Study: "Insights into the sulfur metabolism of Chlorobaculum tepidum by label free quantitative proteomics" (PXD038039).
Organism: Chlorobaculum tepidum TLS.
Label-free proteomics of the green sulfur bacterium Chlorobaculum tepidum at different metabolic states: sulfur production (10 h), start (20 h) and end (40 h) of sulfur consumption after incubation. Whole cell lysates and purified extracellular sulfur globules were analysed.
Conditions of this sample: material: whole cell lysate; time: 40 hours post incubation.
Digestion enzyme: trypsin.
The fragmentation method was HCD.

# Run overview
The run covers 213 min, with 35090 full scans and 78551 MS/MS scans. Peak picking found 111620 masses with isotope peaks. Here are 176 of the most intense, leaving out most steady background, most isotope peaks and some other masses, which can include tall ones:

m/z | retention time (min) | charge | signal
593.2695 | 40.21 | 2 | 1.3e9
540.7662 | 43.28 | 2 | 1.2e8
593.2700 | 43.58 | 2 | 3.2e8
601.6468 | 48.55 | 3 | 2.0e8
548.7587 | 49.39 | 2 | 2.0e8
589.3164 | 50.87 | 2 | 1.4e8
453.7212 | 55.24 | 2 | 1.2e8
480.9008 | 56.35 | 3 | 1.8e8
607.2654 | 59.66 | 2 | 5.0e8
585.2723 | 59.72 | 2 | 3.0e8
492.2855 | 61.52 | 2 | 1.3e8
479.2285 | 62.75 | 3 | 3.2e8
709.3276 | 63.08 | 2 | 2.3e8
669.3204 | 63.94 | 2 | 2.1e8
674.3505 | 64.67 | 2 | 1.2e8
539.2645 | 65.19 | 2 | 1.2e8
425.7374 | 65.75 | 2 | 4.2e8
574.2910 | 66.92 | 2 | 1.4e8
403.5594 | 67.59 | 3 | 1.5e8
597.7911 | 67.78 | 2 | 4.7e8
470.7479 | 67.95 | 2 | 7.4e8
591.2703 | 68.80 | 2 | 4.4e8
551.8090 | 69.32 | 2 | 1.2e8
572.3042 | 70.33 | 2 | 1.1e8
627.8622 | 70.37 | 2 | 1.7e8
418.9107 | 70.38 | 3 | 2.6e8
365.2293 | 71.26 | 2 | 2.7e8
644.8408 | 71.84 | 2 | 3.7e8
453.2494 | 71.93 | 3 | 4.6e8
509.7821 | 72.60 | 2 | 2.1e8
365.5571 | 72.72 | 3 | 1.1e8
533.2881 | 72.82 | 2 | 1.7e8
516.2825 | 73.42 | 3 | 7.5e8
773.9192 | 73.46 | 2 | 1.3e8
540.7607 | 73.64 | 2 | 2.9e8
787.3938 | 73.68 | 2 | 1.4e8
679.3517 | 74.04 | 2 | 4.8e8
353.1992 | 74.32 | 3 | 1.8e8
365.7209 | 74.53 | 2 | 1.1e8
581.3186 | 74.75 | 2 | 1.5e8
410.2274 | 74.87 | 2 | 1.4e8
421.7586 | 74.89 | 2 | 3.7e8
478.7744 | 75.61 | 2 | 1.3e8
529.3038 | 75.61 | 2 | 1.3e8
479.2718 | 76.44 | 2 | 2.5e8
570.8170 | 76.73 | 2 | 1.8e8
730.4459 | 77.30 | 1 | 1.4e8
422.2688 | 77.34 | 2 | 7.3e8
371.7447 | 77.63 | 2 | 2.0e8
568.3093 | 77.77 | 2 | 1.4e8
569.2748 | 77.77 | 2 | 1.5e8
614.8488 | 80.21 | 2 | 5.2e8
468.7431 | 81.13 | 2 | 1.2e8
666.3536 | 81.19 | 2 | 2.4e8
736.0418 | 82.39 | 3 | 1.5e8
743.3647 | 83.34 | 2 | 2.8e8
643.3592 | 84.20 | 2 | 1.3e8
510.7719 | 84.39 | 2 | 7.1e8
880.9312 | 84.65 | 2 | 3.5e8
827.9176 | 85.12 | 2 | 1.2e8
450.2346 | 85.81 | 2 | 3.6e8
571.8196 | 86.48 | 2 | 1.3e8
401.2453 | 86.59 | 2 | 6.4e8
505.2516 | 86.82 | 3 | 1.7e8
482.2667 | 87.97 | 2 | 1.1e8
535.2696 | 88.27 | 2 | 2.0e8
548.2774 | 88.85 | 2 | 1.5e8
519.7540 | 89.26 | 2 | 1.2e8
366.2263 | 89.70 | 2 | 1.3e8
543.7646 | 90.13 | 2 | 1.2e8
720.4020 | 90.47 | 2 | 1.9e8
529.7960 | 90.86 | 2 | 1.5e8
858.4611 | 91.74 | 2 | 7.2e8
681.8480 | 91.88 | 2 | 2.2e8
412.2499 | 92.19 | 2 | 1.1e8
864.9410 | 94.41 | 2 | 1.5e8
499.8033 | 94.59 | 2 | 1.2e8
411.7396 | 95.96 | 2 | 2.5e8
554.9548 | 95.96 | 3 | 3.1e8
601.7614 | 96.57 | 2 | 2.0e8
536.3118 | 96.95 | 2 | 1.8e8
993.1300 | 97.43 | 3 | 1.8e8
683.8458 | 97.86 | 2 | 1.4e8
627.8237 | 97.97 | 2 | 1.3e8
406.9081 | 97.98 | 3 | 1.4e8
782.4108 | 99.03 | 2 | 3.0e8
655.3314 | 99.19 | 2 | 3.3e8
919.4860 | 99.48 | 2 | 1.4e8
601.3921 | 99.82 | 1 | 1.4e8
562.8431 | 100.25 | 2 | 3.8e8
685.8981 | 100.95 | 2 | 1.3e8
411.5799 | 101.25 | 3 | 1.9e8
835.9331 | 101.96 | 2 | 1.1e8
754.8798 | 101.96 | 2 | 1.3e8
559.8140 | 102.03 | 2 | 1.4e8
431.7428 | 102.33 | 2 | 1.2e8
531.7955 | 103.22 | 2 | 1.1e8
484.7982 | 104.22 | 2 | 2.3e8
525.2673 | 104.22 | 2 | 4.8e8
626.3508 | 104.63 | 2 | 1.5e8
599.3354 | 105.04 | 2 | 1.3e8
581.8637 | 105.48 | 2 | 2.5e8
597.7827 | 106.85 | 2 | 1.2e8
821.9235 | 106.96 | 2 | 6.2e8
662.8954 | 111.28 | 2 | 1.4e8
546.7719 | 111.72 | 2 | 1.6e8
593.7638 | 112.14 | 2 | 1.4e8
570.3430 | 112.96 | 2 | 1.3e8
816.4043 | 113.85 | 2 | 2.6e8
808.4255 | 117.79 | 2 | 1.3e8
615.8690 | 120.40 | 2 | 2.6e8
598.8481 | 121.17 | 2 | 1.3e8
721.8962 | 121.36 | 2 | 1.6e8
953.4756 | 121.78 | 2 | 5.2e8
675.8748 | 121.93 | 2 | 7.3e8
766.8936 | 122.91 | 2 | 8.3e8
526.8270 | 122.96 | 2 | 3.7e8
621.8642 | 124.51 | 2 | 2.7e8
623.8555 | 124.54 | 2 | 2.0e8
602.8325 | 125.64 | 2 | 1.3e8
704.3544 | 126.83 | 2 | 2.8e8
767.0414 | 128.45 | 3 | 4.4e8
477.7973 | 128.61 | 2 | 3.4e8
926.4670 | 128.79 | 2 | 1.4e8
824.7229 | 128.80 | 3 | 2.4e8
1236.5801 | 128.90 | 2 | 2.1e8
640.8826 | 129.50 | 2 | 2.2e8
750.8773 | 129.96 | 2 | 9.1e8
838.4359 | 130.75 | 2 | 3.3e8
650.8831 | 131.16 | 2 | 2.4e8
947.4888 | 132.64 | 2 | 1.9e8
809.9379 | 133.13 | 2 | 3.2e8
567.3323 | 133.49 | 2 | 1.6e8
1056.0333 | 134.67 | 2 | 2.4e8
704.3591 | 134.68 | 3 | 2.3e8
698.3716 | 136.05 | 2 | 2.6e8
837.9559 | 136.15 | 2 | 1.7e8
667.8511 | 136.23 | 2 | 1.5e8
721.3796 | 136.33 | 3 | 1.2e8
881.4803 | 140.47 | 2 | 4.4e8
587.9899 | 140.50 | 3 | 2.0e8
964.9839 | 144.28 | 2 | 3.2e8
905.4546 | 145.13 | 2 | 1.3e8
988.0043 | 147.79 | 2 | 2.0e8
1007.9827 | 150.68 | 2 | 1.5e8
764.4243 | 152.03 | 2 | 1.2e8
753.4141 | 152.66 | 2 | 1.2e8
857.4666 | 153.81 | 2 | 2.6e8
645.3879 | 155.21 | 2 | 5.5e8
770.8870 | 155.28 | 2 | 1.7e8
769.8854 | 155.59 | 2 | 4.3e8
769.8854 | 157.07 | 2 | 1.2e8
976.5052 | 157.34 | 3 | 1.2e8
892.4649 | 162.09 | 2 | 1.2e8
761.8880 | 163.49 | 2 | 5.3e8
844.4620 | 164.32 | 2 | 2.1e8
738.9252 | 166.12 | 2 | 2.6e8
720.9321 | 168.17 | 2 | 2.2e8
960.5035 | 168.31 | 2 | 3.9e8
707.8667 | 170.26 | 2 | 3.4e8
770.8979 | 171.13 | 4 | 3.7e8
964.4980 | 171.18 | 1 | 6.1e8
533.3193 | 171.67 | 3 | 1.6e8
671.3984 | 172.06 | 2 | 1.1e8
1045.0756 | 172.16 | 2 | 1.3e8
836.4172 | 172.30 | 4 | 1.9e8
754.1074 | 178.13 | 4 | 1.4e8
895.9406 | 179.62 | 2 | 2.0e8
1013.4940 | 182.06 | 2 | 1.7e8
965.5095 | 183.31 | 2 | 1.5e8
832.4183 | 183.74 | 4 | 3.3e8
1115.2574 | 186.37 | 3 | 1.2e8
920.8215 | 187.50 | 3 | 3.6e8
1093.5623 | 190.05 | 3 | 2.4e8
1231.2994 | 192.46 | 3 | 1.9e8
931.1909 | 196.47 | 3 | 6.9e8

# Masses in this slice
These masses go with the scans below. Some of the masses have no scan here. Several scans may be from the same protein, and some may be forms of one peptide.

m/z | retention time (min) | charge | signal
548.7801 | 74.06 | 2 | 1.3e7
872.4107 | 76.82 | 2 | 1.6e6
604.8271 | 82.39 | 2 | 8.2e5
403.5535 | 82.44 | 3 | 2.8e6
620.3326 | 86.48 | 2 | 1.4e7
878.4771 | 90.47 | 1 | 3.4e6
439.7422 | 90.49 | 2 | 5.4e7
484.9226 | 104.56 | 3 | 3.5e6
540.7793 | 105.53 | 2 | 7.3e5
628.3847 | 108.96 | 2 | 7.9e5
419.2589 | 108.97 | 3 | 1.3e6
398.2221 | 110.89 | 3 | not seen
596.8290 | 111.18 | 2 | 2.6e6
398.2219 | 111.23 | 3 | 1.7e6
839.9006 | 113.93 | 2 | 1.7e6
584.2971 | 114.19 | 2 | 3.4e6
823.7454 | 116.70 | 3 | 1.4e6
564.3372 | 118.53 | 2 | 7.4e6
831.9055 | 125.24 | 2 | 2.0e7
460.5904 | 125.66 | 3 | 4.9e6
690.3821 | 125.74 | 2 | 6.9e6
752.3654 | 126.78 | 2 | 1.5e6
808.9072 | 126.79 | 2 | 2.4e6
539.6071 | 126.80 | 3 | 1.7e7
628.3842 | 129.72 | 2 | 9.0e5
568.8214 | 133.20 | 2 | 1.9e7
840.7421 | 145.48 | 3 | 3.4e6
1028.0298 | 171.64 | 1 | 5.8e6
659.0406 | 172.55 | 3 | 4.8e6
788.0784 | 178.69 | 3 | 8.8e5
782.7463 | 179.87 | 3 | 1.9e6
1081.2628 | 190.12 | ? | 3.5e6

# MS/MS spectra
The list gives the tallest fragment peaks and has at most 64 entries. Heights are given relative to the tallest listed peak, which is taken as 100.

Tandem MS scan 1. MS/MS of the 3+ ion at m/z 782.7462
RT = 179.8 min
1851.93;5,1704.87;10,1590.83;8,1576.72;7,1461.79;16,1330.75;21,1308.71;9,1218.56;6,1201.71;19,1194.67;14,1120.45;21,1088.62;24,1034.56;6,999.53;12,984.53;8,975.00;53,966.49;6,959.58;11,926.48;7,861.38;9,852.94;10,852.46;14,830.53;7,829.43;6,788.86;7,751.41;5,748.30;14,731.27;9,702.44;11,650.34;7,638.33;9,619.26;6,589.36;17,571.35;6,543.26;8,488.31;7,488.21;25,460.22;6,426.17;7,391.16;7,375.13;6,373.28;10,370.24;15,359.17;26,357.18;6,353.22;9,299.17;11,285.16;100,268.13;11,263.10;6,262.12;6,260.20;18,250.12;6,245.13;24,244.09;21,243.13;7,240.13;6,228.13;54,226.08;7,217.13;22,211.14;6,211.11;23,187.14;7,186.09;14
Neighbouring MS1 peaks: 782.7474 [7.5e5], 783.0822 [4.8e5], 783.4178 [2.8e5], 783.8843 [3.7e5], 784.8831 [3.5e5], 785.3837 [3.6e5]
Rank 1: VQGLPFNEMEIEEKITDILK, probability 99%
Source protein: Alpha oxoglutarate ferredoxin oxidoreductase, alpha subunit (CT0163, Q8KG07)
Fragment annotation: 285.16 = b(3) | 228.13 = b(2) | 975.00 = y(16)^2+ | 359.17 = int(PFN) | 488.21 = int(PFNE) | 1088.62 = y(9) | 245.13 = int(PF) | 211.11 = b(2)-17 | 217.13 = int(PF-28) | 244.09 = int(NE) | 1330.75 = y(11) | 1201.71 = y(10) | 260.20 = y(2) | 589.36 = y(5) | 1461.79 = y(12) | 748.30 = int(PFNEME) | 186.09 = int(QG) | 299.17 = int(QGL) | 268.13 = b(3)-17 | 959.58 = y(8) | 702.44 = y(6) | 373.28 = y(3) | 852.94 = y(14)^2+ | 1704.87 = y(14) | 1590.83 = y(13) | 226.08 = int(NE-18) | 187.14 = y(3)^2+ | 830.53 = y(7) | 243.13 = int(EI) | 488.31 = y(4) | 391.16 = int(FNE) | 926.48 = y(15)^2+ | 262.12 = int(FN) | 375.13 = int(NEM) | 571.35 = y(5)-18 | 619.26 = int(PFNEM) | 211.14 = int(LP) | 966.49 = y(16)-17^2+ | 1851.93 = y(15)
Apparently also in the isolation window: QEREEEFGDLLFTIVNYSR (3+, m/z 782.38): 638.33 = y(5) | 751.41 = y(6) | 852.46 = y(7) | 999.53 = y(8) | 1120.45 = b(9)

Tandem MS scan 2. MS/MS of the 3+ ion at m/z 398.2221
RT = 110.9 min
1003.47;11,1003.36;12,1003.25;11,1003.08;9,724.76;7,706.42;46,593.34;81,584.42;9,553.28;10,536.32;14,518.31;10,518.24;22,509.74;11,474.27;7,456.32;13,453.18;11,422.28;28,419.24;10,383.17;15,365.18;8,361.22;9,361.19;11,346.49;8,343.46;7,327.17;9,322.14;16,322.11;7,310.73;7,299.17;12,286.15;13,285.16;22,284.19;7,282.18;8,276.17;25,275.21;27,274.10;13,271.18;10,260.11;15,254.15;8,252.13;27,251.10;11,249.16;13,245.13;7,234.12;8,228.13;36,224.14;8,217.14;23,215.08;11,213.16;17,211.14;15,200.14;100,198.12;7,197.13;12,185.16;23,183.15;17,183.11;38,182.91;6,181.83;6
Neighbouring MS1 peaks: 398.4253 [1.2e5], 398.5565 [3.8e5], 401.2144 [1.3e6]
Rank 1: NLGAMLGNFKK, probability 99%
Source protein: Alpha oxoglutarate ferredoxin oxidoreductase, alpha subunit (CT0163, Q8KG07)
Fragment annotation: 200.14 = a(2) | 593.34 = y(5) | 706.42 = y(6) | 228.13 = b(2) | 422.28 = y(3) | 275.21 = y(2) | 285.16 = b(3) | 260.11 = int(GAM) | 536.32 = y(4) | 518.31 = y(4)-18 | 419.24 = y(7)^2+

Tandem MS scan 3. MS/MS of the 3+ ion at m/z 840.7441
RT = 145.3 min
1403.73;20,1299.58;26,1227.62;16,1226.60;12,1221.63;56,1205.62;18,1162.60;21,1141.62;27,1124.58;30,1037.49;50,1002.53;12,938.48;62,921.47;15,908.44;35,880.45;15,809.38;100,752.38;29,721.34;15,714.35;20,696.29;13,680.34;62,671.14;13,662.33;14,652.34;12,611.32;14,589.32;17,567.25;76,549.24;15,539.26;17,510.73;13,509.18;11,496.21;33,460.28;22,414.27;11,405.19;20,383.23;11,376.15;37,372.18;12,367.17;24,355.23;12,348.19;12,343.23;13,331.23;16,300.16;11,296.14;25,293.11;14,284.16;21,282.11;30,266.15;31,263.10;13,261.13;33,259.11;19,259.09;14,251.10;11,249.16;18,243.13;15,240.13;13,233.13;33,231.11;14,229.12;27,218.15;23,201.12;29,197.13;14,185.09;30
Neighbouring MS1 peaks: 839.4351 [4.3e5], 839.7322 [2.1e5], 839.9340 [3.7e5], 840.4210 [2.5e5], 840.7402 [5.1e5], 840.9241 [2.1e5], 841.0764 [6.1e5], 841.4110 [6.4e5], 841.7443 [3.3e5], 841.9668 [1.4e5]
Rank 1: TGHAEAIEVEFDPSVVSYEELAK, probability 99%
Source protein: Peptide methionine sulfoxide reductase MsrA (msrA, Q8KCX9)
Fragment annotation: 809.38 = b(8) | 567.25 = b(6) | 680.34 = b(7) | 938.48 = y(8) | 1221.63 = y(11) | 1037.49 = b(10) | 908.44 = b(9) | 496.21 = b(5) | 266.15 = int(PSV-18) | 185.09 = int(PS) | 1124.58 = y(10) | 752.38 = y(6) | 201.12 = y(2)-17 | 229.12 = int(EV) | 1299.58 = b(12) | 296.14 = b(3) | 367.17 = b(4) | 218.15 = y(2) | 460.28 = y(4) | 284.16 = int(PSV) | 405.19 = b(8)^2+ | 589.32 = y(5) | 539.26 = a(6) | 331.23 = y(3) | 549.24 = b(6)-18 | 880.45 = a(9) | 243.13 = int(IE) | 662.33 = b(7)-18 | 293.11 = int(YE) | 259.09 = int(EE) | 611.32 = y(11)^2+ | 263.10 = int(FD) | 652.34 = a(7) | 372.18 = int(EEL) | 509.18 = int(SYEE) | 251.10 = int(SY) | 383.23 = int(PSVV)

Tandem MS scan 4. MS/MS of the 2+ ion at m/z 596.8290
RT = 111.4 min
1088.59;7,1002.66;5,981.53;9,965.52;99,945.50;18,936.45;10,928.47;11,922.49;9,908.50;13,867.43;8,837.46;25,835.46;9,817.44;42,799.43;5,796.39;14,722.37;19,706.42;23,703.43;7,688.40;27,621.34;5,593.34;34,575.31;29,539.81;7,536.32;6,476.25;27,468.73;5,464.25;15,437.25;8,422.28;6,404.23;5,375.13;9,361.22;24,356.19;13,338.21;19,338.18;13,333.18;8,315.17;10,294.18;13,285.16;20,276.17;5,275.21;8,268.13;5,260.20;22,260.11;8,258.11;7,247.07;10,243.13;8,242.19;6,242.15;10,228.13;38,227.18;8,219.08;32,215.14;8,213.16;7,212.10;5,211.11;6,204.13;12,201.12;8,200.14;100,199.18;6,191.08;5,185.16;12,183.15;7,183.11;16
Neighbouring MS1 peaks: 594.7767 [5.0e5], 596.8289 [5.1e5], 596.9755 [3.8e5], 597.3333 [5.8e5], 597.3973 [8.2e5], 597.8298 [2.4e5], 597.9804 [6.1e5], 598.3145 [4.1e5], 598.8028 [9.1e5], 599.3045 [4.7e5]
Same neutral mass as scan 2, in a different charge state. Shared peaks include that scan's b(2), b(3), y(2), y(3), y(4), y(5) and y(6).
Rank 1: NLGAMLGNFKK, probability 99%
Source protein: Alpha oxoglutarate ferredoxin oxidoreductase, alpha subunit (CT0163, Q8KG07)
Fragment annotation: 200.14 = a(2) | 965.52 = y(9) | 228.13 = b(2) | 593.34 = y(5) | 837.46 = y(7) | 706.42 = y(6) | 285.16 = b(3) | 338.18 = b(4)-18 | 908.50 = y(8) | 356.19 = b(4) | 242.15 = int(LGA) | 260.11 = int(GAM) | 275.21 = y(2) | 539.81 = y(10)^2+ | 536.32 = y(4) | 211.11 = b(2)-17 | 422.28 = y(3) | 276.17 = int(FK) | 268.13 = b(3)-17
Apparently also in the isolation window: DMQELVDSVR (2+, m/z 596.29): 247.07 = b(2) | 361.22 = y(3) | 375.13 = b(3) | 476.25 = y(4) | 575.31 = y(5) | 688.40 = y(6) | 817.44 = y(7) | 945.50 = y(8)

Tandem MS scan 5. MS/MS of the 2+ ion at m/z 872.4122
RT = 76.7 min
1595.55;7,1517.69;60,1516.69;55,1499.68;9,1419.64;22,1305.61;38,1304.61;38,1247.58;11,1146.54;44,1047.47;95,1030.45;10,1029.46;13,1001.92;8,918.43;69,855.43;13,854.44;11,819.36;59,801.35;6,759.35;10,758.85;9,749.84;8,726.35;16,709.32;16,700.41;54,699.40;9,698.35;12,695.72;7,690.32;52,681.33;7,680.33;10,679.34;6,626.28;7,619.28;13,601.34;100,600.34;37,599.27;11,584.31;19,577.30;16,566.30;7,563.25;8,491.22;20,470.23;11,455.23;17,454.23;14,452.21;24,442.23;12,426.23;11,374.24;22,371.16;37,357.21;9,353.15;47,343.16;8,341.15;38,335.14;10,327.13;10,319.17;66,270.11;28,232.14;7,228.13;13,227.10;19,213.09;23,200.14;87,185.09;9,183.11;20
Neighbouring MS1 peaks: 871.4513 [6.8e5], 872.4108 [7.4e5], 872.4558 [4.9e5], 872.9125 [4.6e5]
Rank 1: NLPDGTVEVEAQGDSGR, probability 99%
Source protein: Acylphosphatase (acyP, Q8KG42)
Fragment annotation: 1047.47 = y(10) | 200.14 = a(2) | 918.43 = y(9) | 319.17 = y(3) | 1517.69 = y(15) 13C | 819.36 = y(8) | 1516.69 = y(15) | 690.32 = y(7) | 1146.54 = y(11) | 1305.61 = y(13) 13C | 1304.61 = y(13) | 371.16 = int(PDGT) | 270.11 = int(PDG) | 213.09 = int(PD) | 1419.64 = y(14) | 491.22 = y(5) | 228.13 = b(2) | 1029.46 = y(10)-18 | 619.28 = y(6) | 1247.58 = y(12) | 470.23 = int(PDGTV) | 599.27 = int(PDGTVE) | 1030.45 = y(10)-17 | 759.35 = y(15)^2+ 13C | 185.09 = int(PD-28) | 758.85 = y(15)^2+ | 749.84 = y(15)-18^2+ | 232.14 = y(2) | 801.35 = y(8)-18 | 679.34 = b(7)-18

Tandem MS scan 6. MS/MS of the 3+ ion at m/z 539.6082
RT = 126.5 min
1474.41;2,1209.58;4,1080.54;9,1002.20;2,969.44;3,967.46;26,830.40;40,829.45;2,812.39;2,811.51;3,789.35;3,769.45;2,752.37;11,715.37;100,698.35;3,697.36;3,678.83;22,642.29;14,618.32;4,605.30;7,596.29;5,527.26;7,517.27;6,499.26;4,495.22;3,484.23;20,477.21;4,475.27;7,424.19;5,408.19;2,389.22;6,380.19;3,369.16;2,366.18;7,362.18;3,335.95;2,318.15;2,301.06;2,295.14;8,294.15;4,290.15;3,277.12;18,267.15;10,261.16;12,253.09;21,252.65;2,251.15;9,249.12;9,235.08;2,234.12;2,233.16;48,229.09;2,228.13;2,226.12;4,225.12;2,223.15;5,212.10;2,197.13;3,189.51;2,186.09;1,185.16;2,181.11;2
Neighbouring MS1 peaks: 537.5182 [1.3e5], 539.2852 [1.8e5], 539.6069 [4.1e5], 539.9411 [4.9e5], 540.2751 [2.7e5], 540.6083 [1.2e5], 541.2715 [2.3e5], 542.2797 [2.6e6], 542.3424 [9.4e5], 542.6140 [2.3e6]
Rank 1: LFFEIHDPTQVDR, probability 99%
Source protein: Peptide methionine sulfoxide reductase MsrA (msrA, Q8KCX9)
Fragment annotation: 715.37 = y(6) | 233.16 = a(2) | 830.40 = y(7) | 967.46 = y(8) | 678.83 = y(11)^2+ | 253.09 = int(HD) | 484.23 = y(8)^2+ | 277.12 = int(FE) | 261.16 = b(2) | 752.37 = y(12)^2+ | 267.15 = int(FF-28) | 249.12 = int(FE-28) | 1080.54 = y(9) | 251.15 = int(IH) | 295.14 = int(FF) | 366.18 = int(IHD) | 605.30 = y(10)^2+ | 527.26 = int(FEIH) | 389.22 = y(3) | 517.27 = y(4) | 424.19 = int(FFE) | 223.15 = int(IH-28) | 596.29 = y(10)-18^2+ | 1209.58 = y(10) | 618.32 = y(5) | 499.26 = y(4)-18 | 697.36 = y(6)-18 | 290.15 = y(2) | 380.19 = int(EIH) | 495.22 = int(EIHD) | 362.18 = int(EIH-18) | 698.35 = y(6)-17 | 228.13 = int(QV) | 812.39 = y(7)-18

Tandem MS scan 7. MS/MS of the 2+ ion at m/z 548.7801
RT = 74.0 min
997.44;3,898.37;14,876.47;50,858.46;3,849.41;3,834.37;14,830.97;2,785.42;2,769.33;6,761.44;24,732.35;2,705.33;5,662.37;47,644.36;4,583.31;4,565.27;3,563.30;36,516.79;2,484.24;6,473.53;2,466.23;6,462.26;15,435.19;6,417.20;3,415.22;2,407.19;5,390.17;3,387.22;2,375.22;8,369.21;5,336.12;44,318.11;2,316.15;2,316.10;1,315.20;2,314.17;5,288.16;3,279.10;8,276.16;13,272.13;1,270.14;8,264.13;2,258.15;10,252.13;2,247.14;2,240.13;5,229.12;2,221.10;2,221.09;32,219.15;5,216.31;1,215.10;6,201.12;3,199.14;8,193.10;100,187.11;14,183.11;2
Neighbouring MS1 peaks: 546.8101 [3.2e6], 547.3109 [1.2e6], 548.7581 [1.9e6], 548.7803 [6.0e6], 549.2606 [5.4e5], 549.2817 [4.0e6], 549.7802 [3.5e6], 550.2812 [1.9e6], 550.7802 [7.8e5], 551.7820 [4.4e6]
Rank 1: GYDVVTSVEK, probability 99%
Source protein: Peptide methionine sulfoxide reductase MsrA (msrA, Q8KCX9)
Fragment annotation: 193.10 = a(2) | 876.47 = y(8) | 662.37 = y(6) | 336.12 = b(3) | 563.30 = y(5) | 221.09 = b(2) | 761.44 = y(7) | 462.26 = y(4) | 187.11 = int(SV) | 276.16 = y(2) | 258.15 = y(2)-18 | 270.14 = int(VTS-18) | 375.22 = y(3) | 279.10 = int(YD) | 215.10 = int(DV) | 435.19 = b(4) | 407.19 = a(4) | 314.17 = int(DVV) | 644.36 = y(6)-18 | 858.46 = y(8)-18 | 288.16 = int(VTS) | 417.20 = int(TSVE) | 201.12 = int(VT) | 415.22 = int(DVVT) | 229.12 = int(VE) | 387.22 = int(VVTS) | 183.11 = int(VT-18) | 318.11 = b(3)-18 | 316.15 = int(SVE)
Apparently also in the isolation window: VVEGM(+15.99)QFDR (2+, m/z 548.76): 199.14 = b(2) | 565.27 = y(4) | 769.33 = y(6) | 898.37 = y(7) | 997.44 = y(8)

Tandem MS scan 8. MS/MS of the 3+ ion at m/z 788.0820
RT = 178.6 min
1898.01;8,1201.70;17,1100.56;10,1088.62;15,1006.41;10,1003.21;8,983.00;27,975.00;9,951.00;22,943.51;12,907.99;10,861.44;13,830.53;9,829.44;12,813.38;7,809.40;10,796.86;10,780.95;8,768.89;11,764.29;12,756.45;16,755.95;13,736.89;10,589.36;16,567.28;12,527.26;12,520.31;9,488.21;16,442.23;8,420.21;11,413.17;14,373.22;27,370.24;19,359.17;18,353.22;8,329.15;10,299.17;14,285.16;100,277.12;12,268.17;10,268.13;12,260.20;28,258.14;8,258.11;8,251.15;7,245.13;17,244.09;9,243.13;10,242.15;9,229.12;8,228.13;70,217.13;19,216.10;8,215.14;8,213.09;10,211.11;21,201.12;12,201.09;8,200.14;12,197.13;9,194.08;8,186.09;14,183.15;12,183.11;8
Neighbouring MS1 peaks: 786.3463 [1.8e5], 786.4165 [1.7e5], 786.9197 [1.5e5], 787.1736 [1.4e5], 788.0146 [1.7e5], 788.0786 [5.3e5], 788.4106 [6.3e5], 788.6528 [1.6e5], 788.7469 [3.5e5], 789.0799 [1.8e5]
Against scan 1, the neutral mass is about 16.01 Da heavier. The peaks in common include scan 1's b(2), b(3), y(2), y(5), y(7), y(9) and y(10). Moved by the same mass, divided by the ion's charge: scan 1's y(16)^2+ to 983.00.
Rank 1: VQGLPFNEM(+15.99)EIEEKITDILK, probability 90%
Source protein: Alpha oxoglutarate ferredoxin oxidoreductase, alpha subunit (CT0163, Q8KG07)
Fragment annotation: 285.16 = b(3) | 228.13 = b(2) | 260.20 = y(2) | 983.00 = y(16)^2+ | 951.00 = y(16)-64^2+ | 211.11 = b(2)-17 | 359.17 = int(PFN) | 1201.70 = y(10) | 589.36 = y(5) | 488.21 = int(PFNE) | 1088.62 = y(9) | 299.17 = int(QGL) | 764.29 = int(PFNEM(+15.99)E) | 268.13 = b(3)-17 | 200.14 = a(2) | 268.17 = int(GLP) | 830.53 = y(7)

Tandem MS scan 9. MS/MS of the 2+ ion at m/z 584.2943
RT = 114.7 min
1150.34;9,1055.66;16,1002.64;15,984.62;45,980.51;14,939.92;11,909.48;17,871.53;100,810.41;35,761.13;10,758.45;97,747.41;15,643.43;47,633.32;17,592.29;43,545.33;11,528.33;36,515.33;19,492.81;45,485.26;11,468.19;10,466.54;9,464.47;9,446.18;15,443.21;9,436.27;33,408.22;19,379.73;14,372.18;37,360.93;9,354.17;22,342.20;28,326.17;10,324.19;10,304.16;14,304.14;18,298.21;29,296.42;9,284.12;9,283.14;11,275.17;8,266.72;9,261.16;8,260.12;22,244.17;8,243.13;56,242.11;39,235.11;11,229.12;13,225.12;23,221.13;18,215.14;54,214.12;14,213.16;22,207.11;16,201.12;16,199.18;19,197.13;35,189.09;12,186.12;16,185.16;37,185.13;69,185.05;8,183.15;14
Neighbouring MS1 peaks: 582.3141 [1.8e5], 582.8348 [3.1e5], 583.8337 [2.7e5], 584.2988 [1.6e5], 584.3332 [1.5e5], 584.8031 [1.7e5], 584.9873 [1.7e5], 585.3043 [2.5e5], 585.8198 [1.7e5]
Rank 1: unassigned

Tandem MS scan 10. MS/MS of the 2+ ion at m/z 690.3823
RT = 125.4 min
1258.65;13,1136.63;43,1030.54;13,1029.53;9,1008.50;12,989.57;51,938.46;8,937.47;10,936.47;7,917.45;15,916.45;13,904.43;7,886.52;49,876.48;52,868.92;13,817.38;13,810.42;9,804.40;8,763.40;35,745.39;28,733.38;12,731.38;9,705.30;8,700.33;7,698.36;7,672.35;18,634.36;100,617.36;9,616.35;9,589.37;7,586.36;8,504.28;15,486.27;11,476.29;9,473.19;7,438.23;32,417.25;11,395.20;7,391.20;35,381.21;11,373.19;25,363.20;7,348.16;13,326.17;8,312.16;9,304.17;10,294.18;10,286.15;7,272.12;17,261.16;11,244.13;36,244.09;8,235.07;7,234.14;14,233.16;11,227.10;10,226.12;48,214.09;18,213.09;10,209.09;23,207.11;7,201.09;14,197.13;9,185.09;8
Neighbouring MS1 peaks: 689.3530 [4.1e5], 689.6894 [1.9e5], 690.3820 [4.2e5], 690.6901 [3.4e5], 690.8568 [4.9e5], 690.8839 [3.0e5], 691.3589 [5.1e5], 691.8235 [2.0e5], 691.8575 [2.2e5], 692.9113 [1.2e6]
Rank 1: DKFLIEPVGFSK, probability 99%
Source protein: Alpha oxoglutarate ferredoxin oxidoreductase, alpha subunit (CT0163, Q8KG07)
Fragment annotation: 634.36 = y(6) | 876.48 = y(8) | 989.57 = y(9) | 226.12 = b(2)-18 | 1136.63 = y(10) | 244.13 = b(2) | 391.20 = b(3) | 763.40 = y(7) | 438.23 = y(4) | 745.39 = y(7)-18 | 373.19 = b(3)-18 | 504.28 = b(4) | 234.14 = y(2) | 233.16 = int(FL-28) | 486.27 = b(4)-18 | 261.16 = int(FL) | 381.21 = y(3) | 304.17 = int(VGF) | 227.10 = b(2)-17 | 617.36 = b(5) | 197.13 = int(PV) | 476.29 = a(4) | 616.35 = y(6)-18 | 326.17 = int(EPV) | 363.20 = a(3) | 589.37 = a(5)

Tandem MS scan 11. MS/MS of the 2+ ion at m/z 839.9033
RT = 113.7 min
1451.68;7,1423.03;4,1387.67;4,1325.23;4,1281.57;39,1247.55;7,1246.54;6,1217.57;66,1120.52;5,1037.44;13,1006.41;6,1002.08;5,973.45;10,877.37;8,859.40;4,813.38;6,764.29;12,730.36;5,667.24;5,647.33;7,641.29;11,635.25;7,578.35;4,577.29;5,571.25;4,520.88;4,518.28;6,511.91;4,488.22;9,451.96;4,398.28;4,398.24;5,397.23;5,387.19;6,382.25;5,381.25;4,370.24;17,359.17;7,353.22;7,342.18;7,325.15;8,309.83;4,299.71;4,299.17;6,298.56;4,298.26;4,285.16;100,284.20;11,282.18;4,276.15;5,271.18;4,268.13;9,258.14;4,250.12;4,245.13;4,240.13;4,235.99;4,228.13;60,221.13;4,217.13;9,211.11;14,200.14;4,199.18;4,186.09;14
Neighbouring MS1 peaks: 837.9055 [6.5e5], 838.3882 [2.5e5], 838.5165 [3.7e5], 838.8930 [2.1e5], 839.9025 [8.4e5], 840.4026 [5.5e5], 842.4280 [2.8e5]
Against scan 8, the neutral mass is about 683.43 Da lighter. Shared peaks include scan 8's b(2) and b(3). Moved by the same mass, divided by the ion's charge: that scan's y(10) to 518.28 (y(4) here), y(16)^2+ to 641.29 (y(10)^2+ here).
Rank 1: VQGLPFNEM(+15.99)EIEEK, probability 99%
Source protein: Alpha oxoglutarate ferredoxin oxidoreductase, alpha subunit (CT0163, Q8KG07)
Fragment annotation: 285.16 = b(3) | 1217.57 = y(10)-64 | 228.13 = b(2) | 1281.57 = y(10) | 370.24 = a(4) | 211.11 = b(2)-17 | 186.09 = int(QG) | 1037.44 = y(8) | 764.29 = int(PFNEM(+15.99)E) | 641.29 = y(10)^2+ | 973.45 = y(8)-64 | 217.13 = int(PF-28) | 268.13 = b(3)-17 | 488.22 = int(PFNE) | 647.33 = y(5) | 635.25 = int(PFNEM(+15.99)) | 359.17 = int(PFN) | 1451.68 = y(12) | 518.28 = y(4) | 387.19 = y(3)-18 | 299.17 = int(QGL) | 1120.52 = y(9)-64 | 398.24 = b(4) | 730.36 = y(6)-64 | 276.15 = y(2) | 245.13 = int(PF) | 859.40 = y(7)-64 | 1387.67 = y(12)-64 | 258.14 = y(2)-18 | 200.14 = a(2)

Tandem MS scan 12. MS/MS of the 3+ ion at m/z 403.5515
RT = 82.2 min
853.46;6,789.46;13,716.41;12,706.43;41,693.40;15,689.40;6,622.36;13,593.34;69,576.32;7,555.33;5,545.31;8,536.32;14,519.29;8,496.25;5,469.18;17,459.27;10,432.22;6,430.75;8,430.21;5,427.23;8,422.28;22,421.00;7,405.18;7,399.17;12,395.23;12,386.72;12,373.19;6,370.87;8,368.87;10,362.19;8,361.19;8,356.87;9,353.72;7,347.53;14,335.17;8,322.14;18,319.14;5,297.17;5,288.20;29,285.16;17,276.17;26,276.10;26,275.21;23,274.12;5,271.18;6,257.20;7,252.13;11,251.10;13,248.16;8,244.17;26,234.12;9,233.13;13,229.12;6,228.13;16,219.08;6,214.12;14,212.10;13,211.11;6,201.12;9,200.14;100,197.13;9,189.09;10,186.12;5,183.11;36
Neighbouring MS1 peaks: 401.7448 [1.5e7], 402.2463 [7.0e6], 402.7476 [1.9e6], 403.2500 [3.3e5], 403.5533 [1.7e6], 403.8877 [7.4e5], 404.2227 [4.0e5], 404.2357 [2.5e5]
Relative to scan 2, this peptide measures about 15.99 Da heavier. Shared peaks include scan 2's b(2), b(3), y(2), y(3), y(4), y(5) and y(6). Shifted by that mass, divided by the ion's charge: that scan's y(7)^2+ to 427.23.
Rank 1: NLGAM(+15.99)LGNFKK, probability 99%
Source protein: Alpha oxoglutarate ferredoxin oxidoreductase, alpha subunit (CT0163, Q8KG07)
Fragment annotation: 200.14 = a(2) | 593.34 = y(5) | 706.43 = y(6) | 276.10 = int(GAM(+15.99)) | 275.21 = y(2) | 422.28 = y(3) | 285.16 = b(3) | 228.13 = b(2) | 536.32 = y(4) | 789.46 = y(7)-64 | 395.23 = y(7)-64^2+ | 427.23 = y(7)^2+ | 519.29 = y(4)-17 | 576.32 = y(5)-17 | 257.20 = y(2)-18 | 353.72 = y(6)^2+ | 432.22 = int(LGNF) | 853.46 = y(7) | 689.40 = y(6)-17 | 211.11 = b(2)-17 | 319.14 = int(GNF) | 297.17 = y(5)^2+

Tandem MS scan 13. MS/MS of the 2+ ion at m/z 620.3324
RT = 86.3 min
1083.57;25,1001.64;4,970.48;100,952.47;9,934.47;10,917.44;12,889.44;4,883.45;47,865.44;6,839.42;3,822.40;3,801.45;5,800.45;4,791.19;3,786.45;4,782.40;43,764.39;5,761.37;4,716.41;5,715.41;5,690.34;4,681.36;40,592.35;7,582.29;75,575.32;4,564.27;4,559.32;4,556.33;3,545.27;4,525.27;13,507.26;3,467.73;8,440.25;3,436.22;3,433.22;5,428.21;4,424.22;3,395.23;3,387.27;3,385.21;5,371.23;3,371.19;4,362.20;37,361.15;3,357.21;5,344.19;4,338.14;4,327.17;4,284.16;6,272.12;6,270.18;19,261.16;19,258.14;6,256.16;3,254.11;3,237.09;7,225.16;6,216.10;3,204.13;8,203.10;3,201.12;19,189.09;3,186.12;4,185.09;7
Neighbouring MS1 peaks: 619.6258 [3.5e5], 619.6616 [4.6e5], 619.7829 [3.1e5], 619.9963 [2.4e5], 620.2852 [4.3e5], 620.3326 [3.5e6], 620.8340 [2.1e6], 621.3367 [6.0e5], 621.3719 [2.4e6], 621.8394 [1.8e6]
Rank 1: GVLSTTVGYTGGK, probability 99%
Source protein: Peptide methionine sulfoxide reductase MsrA (msrA, Q8KCX9)
Fragment annotation: 970.48 = y(10) | 582.29 = y(6) | 883.45 = y(9) | 782.40 = y(8) | 681.36 = y(7) | 362.20 = y(4) | 1083.57 = y(11) | 261.16 = y(3) | 201.12 = int(LS) | 270.18 = b(3) | 525.27 = y(5) | 952.47 = y(10)-18 | 204.13 = y(2) | 185.09 = int(TT-18) | 865.44 = y(9)-18 | 258.14 = int(TVG) | 357.21 = b(4) | 433.22 = y(9)-18^2+ | 764.39 = y(8)-18 | 715.41 = b(8) | 564.27 = y(6)-18 | 186.12 = y(2)-18 | 344.19 = y(4)-18 | 440.25 = b(5)-18 | 507.26 = y(5)-18 | 203.10 = int(TT) | 216.10 = int(TGG) | 189.09 = int(ST)

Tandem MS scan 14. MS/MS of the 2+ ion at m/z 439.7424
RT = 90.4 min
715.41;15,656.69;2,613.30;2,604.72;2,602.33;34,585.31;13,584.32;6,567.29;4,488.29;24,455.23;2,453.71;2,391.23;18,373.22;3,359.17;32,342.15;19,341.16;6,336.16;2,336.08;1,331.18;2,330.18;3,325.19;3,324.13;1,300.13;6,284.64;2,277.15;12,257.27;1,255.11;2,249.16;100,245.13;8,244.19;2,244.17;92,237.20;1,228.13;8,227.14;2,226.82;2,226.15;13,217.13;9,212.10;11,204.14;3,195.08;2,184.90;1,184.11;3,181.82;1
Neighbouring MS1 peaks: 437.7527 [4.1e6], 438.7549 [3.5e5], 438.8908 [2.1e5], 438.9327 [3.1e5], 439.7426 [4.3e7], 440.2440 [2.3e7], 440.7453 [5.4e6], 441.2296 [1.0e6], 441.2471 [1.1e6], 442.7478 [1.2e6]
Rank 1: YINPFPK, probability 99%
Source protein: Alpha oxoglutarate ferredoxin oxidoreductase, alpha subunit (CT0163, Q8KG07)
Fragment annotation: 249.16 = a(2) | 244.17 = y(2) | 602.33 = y(5) | 359.17 = int(NPF) | 488.29 = y(4) | 391.23 = y(3) | 715.41 = y(6) | 226.15 = y(2)-18 | 585.31 = y(5)-17 | 277.15 = b(2) | 212.10 = int(NP) | 217.13 = int(PF-28) | 228.13 = int(IN) | 245.13 = int(PF) | 184.11 = int(NP-28) | 373.22 = y(3)-18 | 325.19 = int(INP) | 227.14 = y(2)-17

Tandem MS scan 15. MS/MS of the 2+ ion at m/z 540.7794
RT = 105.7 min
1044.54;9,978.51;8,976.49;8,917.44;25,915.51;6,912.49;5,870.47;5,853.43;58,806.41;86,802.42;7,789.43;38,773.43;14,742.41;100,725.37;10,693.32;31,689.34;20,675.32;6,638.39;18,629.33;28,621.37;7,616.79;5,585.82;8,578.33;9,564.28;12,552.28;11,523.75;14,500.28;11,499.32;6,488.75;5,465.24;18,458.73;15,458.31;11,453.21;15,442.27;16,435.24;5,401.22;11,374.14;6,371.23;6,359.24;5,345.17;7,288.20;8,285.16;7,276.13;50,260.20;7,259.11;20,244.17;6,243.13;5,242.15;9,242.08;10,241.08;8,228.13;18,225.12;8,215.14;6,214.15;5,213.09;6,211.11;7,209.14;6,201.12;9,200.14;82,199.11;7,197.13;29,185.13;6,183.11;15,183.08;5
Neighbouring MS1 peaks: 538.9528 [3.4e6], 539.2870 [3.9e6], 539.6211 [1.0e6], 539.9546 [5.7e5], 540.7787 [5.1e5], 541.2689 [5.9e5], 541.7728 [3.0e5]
Compared with scan 12, the neutral mass is about 128.09 Da lighter. Recurring here: scan 12's b(2) and b(3). Shifted by that mass: that scan's y(5) to 465.24 (y(4) here), y(6) to 578.33 (y(5) here), y(7) to 725.37 (y(6) here).
Rank 1: NLGAM(+15.99)LGNFK, probability 99%
Source protein: Alpha oxoglutarate ferredoxin oxidoreductase, alpha subunit (CT0163, Q8KG07)
Fragment annotation: 200.14 = a(2) | 853.43 = y(8) | 789.43 = y(8)-64 | 228.13 = b(2) | 465.24 = y(4) | 725.37 = y(6) | 578.33 = y(5) | 242.15 = int(LGA) | 285.16 = b(3) | 211.11 = b(2)-17
Apparently also in the isolation window: FQLEEM(+15.99)LR (2+, m/z 541.27): 276.13 = b(2) | 288.20 = y(2) | 435.24 = y(3) | 564.28 = y(4) | 693.32 = y(5) | 806.41 = y(6)

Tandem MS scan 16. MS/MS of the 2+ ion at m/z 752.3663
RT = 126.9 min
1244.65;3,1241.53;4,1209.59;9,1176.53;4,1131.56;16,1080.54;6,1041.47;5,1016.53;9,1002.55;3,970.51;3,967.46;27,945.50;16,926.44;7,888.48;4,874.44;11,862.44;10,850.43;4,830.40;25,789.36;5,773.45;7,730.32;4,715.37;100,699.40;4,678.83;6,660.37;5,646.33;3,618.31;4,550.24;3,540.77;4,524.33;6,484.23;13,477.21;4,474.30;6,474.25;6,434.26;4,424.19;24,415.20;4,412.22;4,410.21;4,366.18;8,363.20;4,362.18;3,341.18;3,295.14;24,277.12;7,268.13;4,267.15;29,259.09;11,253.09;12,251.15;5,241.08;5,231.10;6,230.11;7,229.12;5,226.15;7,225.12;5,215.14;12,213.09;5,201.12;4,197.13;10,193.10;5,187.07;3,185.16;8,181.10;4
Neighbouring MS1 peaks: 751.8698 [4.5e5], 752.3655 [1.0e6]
Relative to scan 6, the neutral mass is about 113.08 Da lighter. The two peak together, so the shorter may have broken off the longer in the ion source. Shared peaks include that scan's y(5), y(6), y(7), y(8), y(8)^2+, y(9), y(10) and y(11)^2+.
Rank 1: FFEIHDPTQVDR, probability 99%
Source protein: Peptide methionine sulfoxide reductase MsrA (msrA, Q8KCX9)
Fragment annotation: 715.37 = y(6) | 267.15 = a(2) | 967.46 = y(8) | 830.40 = y(7) | 424.19 = b(3) | 295.14 = b(2) | 484.23 = y(8)^2+ | 253.09 = int(HD) | 1209.59 = y(10) | 366.18 = int(IHD) | 230.11 = int(TQ) | 277.12 = int(FE) | 678.83 = y(11)^2+ | 1080.54 = y(9) | 789.36 = b(6) | 251.15 = int(IH) | 213.09 = int(DP) | 540.77 = y(9)^2+ | 618.31 = y(5)

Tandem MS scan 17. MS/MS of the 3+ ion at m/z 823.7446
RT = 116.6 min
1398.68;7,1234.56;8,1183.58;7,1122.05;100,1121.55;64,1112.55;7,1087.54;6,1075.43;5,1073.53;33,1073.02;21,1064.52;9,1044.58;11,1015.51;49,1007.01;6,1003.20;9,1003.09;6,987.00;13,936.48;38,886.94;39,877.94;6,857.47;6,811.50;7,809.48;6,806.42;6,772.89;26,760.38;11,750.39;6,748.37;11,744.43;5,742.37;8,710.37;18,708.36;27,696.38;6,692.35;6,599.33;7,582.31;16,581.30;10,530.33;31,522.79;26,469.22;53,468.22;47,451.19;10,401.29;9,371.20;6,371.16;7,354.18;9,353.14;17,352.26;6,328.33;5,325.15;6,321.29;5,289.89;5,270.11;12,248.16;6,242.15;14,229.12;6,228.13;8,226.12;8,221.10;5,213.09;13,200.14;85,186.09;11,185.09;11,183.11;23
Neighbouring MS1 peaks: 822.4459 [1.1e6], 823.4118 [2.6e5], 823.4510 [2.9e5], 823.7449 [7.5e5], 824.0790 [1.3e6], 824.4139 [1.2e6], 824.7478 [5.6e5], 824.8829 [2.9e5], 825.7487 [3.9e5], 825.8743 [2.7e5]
Compared with scan 5, this peptide measures about 725.40 Da heavier. The peaks in common include that scan's b(2). Shifted by that mass, divided by the ion's charge: that scan's y(3) to 1044.58 (y(9) here), y(15)^2+ to 1121.55 (y(21)^2+ here).
Rank 1: NLPDGTVEVEAQGDSGRVDELIR, probability 99%
Source protein: Acylphosphatase (acyP, Q8KG42)
Fragment annotation: 1122.05 = y(21)^2+ 13C | 200.14 = a(2) | 1121.55 = y(21)^2+ | 1015.51 = y(19)^2+ | 886.94 = y(16)^2+ | 936.48 = y(17)^2+ | 1073.53 = y(20)^2+ 13C | 530.33 = y(4) | 708.36 = y(13)^2+ | 522.79 = y(9)^2+ | 772.89 = y(14)^2+ | 1073.02 = y(20)^2+ | 213.09 = int(PD) | 987.00 = y(18)^2+ | 270.11 = int(PDG) | 186.09 = int(QG) | 1044.58 = y(9) | 185.09 = int(PD-28) | 401.29 = y(3) | 1064.52 = y(20)-17^2+ | 228.13 = b(2) | 1112.55 = y(21)-18^2+ | 371.16 = int(PDGT) | 229.12 = int(VE) | 877.94 = y(16)-18^2+ | 371.20 = int(RVD) | 744.43 = y(6)

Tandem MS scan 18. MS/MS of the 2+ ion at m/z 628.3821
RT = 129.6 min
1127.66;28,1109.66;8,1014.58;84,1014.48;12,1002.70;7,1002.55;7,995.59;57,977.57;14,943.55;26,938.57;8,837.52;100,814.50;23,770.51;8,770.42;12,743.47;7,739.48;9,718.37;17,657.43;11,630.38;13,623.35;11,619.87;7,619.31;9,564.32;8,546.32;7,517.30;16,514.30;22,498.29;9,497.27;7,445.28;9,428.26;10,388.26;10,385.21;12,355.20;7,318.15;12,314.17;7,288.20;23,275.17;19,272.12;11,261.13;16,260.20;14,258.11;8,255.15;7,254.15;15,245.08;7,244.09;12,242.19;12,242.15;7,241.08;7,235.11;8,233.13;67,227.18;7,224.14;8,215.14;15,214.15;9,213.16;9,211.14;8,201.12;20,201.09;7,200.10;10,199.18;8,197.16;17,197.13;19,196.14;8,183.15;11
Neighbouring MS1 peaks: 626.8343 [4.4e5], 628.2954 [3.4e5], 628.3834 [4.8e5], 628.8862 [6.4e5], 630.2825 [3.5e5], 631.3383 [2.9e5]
Rank 1: KIAEALIEQLK, probability 99%
Source protein: Peptide methionine sulfoxide reductase MsrA (msrA, Q8KCX9)
Fragment annotation: 1014.58 = y(9) | 1127.66 = y(10) | 943.55 = y(8) | 814.50 = y(7) | 517.30 = y(4) | 260.20 = y(2) | 630.38 = y(5) | 385.21 = int(IAEA) | 242.19 = b(2) | 272.12 = int(AEA) | 388.26 = y(3) | 739.48 = b(7) | 1109.66 = b(10) | 619.87 = parent-17^2+ | 743.47 = y(6) | 314.17 = int(IAE) | 546.32 = b(10)-18^2+

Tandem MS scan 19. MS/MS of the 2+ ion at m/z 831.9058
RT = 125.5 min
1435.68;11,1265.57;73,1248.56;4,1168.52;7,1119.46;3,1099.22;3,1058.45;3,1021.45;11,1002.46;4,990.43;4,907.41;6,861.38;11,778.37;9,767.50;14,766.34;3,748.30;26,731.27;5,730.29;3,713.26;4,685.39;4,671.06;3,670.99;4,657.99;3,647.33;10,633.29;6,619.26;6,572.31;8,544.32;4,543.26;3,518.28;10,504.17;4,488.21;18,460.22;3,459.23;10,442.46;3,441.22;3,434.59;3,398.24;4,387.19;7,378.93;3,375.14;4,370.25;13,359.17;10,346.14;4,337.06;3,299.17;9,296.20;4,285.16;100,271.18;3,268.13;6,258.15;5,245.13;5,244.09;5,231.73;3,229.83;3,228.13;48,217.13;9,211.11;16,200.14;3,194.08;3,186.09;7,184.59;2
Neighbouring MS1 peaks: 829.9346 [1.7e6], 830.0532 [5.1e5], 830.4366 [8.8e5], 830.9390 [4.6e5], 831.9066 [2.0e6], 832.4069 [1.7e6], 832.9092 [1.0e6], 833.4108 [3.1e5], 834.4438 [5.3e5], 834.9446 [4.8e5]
Compared with scan 11, the neutral mass is about 15.99 Da lighter. The peaks in common include scan 11's b(2), b(3), b(4), y(4) and y(5). Moved by the same mass, divided by the ion's charge: that scan's y(8) to 1021.45, y(10) to 1265.57, y(10)^2+ to 633.29, y(12) to 1435.68.
Rank 1: VQGLPFNEMEIEEK, probability 99%
Source protein: Alpha oxoglutarate ferredoxin oxidoreductase, alpha subunit (CT0163, Q8KG07)
Fragment annotation: 285.16 = b(3) | 1265.57 = y(10) | 228.13 = b(2) | 748.30 = int(PFNEME) | 488.21 = int(PFNE) | 211.11 = b(2)-17 | 370.25 = a(4) | 1435.68 = y(12) | 1021.45 = y(8) | 647.33 = y(5) | 518.28 = y(4) | 359.17 = int(PFN) | 778.37 = y(6) | 299.17 = int(QGL) | 217.13 = int(PF-28) | 387.19 = y(3)-18 | 186.09 = int(QG) | 1168.52 = y(9) | 633.29 = y(10)^2+ | 268.13 = b(3)-17 | 619.26 = int(PFNEM) | 907.41 = y(7) | 244.09 = int(NE) | 258.15 = y(2)-18 | 245.13 = int(PF) | 1248.56 = y(10)-17 | 398.24 = b(4) | 504.17 = int(NEME) | 375.14 = int(NEM) | 200.14 = a(2)

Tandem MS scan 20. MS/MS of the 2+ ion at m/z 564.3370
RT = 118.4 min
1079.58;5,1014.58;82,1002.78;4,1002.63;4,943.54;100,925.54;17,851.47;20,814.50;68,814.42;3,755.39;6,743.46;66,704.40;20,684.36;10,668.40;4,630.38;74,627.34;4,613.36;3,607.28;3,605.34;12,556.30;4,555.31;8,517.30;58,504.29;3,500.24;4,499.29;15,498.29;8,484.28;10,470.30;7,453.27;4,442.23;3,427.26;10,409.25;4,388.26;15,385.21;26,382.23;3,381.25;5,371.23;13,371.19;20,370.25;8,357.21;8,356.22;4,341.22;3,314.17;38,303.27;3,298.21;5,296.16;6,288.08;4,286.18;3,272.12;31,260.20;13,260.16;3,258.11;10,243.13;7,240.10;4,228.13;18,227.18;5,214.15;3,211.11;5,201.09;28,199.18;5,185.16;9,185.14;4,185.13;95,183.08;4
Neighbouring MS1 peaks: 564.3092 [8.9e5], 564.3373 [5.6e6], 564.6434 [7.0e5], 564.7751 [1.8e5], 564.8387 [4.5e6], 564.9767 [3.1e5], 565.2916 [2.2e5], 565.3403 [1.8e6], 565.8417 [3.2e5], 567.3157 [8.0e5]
Against scan 18, the neutral mass is about 128.09 Da lighter. The peaks in common include scan 18's y(2), y(3), y(4), y(5), y(6), y(7), y(8) and y(9).
Rank 1: IAEALIEQLK, probability 99%
Source protein: Peptide methionine sulfoxide reductase MsrA (msrA, Q8KCX9)
Fragment annotation: 943.54 = y(8) | 185.13 = b(2) | 1014.58 = y(9) | 630.38 = y(5) | 814.50 = y(7) | 743.46 = y(6) | 517.30 = y(4) | 314.17 = b(3) | 272.12 = int(AEA) | 201.09 = int(AE) | 385.21 = b(4) | 371.19 = int(IEQ) | 925.54 = y(8)-18 | 499.29 = y(4)-18 | 388.26 = y(3) | 260.20 = y(2) | 371.23 = y(3)-17 | 427.26 = int(EALI) | 484.28 = int(LIEQ) | 258.11 = int(EQ) | 370.25 = y(3)-18 | 357.21 = a(4) | 498.29 = b(5) | 470.30 = a(5) | 243.13 = int(IE) | 296.16 = b(3)-18 | 199.18 = int(LI-28) | 227.18 = int(LI) | 298.21 = int(ALI) | 183.08 = int(AE-18) | 356.22 = int(LIE) | 240.10 = int(EQ-18) | 286.18 = a(3) | 613.36 = y(5)-17
Apparently also in the isolation window: VQLVGDDLFVTNSKR (3+, m/z 564.31): 228.13 = b(2) | 341.22 = b(3) | 504.29 = y(4) | 605.34 = y(5) | 704.40 = y(6) | 851.47 = y(7) | 1079.58 = y(9)

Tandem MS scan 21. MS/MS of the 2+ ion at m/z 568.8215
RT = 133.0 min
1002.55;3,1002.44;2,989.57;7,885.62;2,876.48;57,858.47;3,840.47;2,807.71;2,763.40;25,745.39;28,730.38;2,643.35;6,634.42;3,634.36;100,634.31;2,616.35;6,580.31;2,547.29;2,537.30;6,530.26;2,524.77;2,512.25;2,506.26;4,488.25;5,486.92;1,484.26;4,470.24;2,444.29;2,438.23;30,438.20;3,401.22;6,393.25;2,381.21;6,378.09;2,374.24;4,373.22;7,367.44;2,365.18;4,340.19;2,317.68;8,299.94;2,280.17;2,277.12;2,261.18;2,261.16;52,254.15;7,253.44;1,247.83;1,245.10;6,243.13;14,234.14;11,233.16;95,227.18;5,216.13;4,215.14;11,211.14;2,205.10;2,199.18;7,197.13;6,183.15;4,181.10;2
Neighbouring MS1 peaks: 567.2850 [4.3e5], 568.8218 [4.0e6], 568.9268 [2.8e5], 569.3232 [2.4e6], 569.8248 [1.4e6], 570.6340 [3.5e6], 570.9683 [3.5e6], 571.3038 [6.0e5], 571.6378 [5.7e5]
Compared with scan 10, this peptide measures about 243.12 Da lighter. The peaks in common include scan 10's y(2), y(3), y(4), y(6), y(7), y(8) and y(9). Shifted by that mass: scan 10's b(4) to 261.16 (b(2) here), b(5) to 374.24 (b(3) here).
Rank 1: FLIEPVGFSK, probability 99%
Source protein: Alpha oxoglutarate ferredoxin oxidoreductase, alpha subunit (CT0163, Q8KG07)
Fragment annotation: 634.36 = y(6) | 233.16 = a(2) | 876.48 = y(8) | 261.16 = b(2) | 438.23 = y(4) | 745.39 = y(7)-18 | 763.40 = y(7) | 243.13 = int(IE) | 234.14 = y(2) | 215.14 = int(IE-28) | 317.68 = y(6)^2+ | 199.18 = int(LI-28) | 989.57 = y(9) | 254.15 = int(PVG) | 381.21 = y(3) | 537.30 = y(5) | 616.35 = y(6)-18 | 197.13 = int(PV) | 401.22 = int(PVGF) | 227.18 = int(LI) | 488.25 = int(PVGFS) | 216.13 = y(2)-18 | 374.24 = b(3) | 858.47 = y(8)-18 | 205.10 = int(GF) | 340.19 = int(IEP)

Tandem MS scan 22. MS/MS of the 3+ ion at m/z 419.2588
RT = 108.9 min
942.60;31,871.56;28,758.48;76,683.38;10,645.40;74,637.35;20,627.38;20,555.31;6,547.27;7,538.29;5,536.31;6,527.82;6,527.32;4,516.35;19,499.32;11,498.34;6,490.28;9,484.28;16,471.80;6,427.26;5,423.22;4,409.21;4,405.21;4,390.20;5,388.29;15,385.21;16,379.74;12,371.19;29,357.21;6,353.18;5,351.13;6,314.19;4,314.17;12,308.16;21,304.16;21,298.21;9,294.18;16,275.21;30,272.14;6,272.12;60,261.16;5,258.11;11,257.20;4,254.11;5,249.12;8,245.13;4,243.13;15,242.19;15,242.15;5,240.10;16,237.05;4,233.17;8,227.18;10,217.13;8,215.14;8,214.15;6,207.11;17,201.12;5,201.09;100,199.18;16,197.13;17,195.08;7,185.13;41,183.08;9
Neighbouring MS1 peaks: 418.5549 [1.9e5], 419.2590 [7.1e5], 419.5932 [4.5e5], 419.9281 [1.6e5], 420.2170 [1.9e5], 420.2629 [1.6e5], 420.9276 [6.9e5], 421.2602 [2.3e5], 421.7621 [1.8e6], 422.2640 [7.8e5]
Against scan 20, the neutral mass is about 128.10 Da heavier. The peaks in common include that scan's b(2), b(3) and b(4). Moved by the same mass: that scan's y(2) to 388.29 (y(3) here), y(3) to 516.35 (y(4) here), y(4) to 645.40 (y(5) here), y(5) to 758.48 (y(6) here), y(6) to 871.56 (y(7) here).
Rank 1: IAEALIEQLKK, probability 99%
Source protein: Peptide methionine sulfoxide reductase MsrA (msrA, Q8KCX9)
Fragment annotation: 758.48 = y(6) | 645.40 = y(5) | 272.12 = int(AEA) | 185.13 = b(2) | 942.60 = y(8) | 275.21 = y(2) | 371.19 = int(IEQ) | 871.56 = y(7) | 627.38 = y(5)-18 | 516.35 = y(4) | 385.21 = b(4) | 484.28 = int(LIEQ) | 388.29 = y(3) | 314.17 = b(3) | 379.74 = y(6)^2+ | 499.32 = y(4)-17 | 298.21 = int(ALI) | 498.34 = y(4)-18 | 471.80 = y(8)^2+ | 357.21 = a(4) | 527.82 = y(9)-18^2+ 13C | 254.11 = int(AEA-18) | 427.26 = int(EALI) | 353.18 = int(IEQ-18) | 527.32 = y(9)-18^2+ | 314.19 = y(5)-18^2+ | 257.20 = y(2)-18

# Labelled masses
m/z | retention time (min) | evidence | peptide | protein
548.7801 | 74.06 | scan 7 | GYDVVTSVEK | msrA
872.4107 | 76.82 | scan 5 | NLPDGTVEVEAQGDSGR | acyP
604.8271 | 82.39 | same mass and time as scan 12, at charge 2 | NLGAM(+15.99)LGNFKK | Alpha oxoglutarate ferredoxin oxidoreductase, alpha subunit (Q8KG07)
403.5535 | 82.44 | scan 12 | NLGAM(+15.99)LGNFKK | Alpha oxoglutarate ferredoxin oxidoreductase, alpha subunit (Q8KG07)
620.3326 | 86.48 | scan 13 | GVLSTTVGYTGGK | msrA
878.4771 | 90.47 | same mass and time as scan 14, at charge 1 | YINPFPK | Alpha oxoglutarate ferredoxin oxidoreductase, alpha subunit (Q8KG07)
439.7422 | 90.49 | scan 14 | YINPFPK | Alpha oxoglutarate ferredoxin oxidoreductase, alpha subunit (Q8KG07)
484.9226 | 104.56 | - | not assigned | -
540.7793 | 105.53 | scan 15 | NLGAM(+15.99)LGNFK | Alpha oxoglutarate ferredoxin oxidoreductase, alpha subunit (Q8KG07)
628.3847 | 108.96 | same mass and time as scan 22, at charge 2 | IAEALIEQLKK | msrA
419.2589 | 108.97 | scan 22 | IAEALIEQLKK | msrA
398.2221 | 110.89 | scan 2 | NLGAMLGNFKK | Alpha oxoglutarate ferredoxin oxidoreductase, alpha subunit (Q8KG07)
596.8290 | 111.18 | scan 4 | NLGAMLGNFKK | Alpha oxoglutarate ferredoxin oxidoreductase, alpha subunit (Q8KG07)
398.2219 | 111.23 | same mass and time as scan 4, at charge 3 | NLGAMLGNFKK | Alpha oxoglutarate ferredoxin oxidoreductase, alpha subunit (Q8KG07)
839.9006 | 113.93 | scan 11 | VQGLPFNEM(+15.99)EIEEK | Alpha oxoglutarate ferredoxin oxidoreductase, alpha subunit (Q8KG07)
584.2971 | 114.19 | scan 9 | not assigned | -
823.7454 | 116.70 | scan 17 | NLPDGTVEVEAQGDSGRVDELIR | acyP
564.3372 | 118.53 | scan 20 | IAEALIEQLK | msrA
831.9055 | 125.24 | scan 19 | VQGLPFNEMEIEEK | Alpha oxoglutarate ferredoxin oxidoreductase, alpha subunit (Q8KG07)
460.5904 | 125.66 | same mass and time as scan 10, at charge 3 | DKFLIEPVGFSK | Alpha oxoglutarate ferredoxin oxidoreductase, alpha subunit (Q8KG07)
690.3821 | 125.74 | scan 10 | DKFLIEPVGFSK | Alpha oxoglutarate ferredoxin oxidoreductase, alpha subunit (Q8KG07)
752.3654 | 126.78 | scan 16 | FFEIHDPTQVDR | msrA
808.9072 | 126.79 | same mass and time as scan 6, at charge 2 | LFFEIHDPTQVDR | msrA
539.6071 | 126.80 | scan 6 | LFFEIHDPTQVDR | msrA
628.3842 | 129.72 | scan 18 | KIAEALIEQLK | msrA
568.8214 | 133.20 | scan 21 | FLIEPVGFSK | Alpha oxoglutarate ferredoxin oxidoreductase, alpha subunit (Q8KG07)
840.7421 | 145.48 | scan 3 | TGHAEAIEVEFDPSVVSYEELAK | msrA
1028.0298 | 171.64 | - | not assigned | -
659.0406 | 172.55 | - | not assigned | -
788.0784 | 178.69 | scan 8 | VQGLPFNEM(+15.99)EIEEKITDILK | Alpha oxoglutarate ferredoxin oxidoreductase, alpha subunit (Q8KG07)
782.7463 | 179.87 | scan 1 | VQGLPFNEMEIEEKITDILK | Alpha oxoglutarate ferredoxin oxidoreductase, alpha subunit (Q8KG07)
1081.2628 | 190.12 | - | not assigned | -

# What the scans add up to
- Scans 1, 2, 4, 8, 10, 11, 12, 14, 15, 19 and 21: 7 peptides of Alpha oxoglutarate ferredoxin oxidoreductase, alpha subunit (CT0163, Q8KG07). These scans cover residues 560-577 and 594-625 of its 627 residues.
- Scans 3, 6, 7, 13, 16, 18, 20 and 22: 8 peptides of Peptide methionine sulfoxide reductase MsrA (msrA, Q8KCX9). These scans cover residues 148-160, 174-209, 231-242 and 244-253 of its 284 residues.
- Scans 5 and 17: 2 peptides of Acylphosphatase (acyP, Q8KG42). These scans cover residues 38-60 of its 92 residues.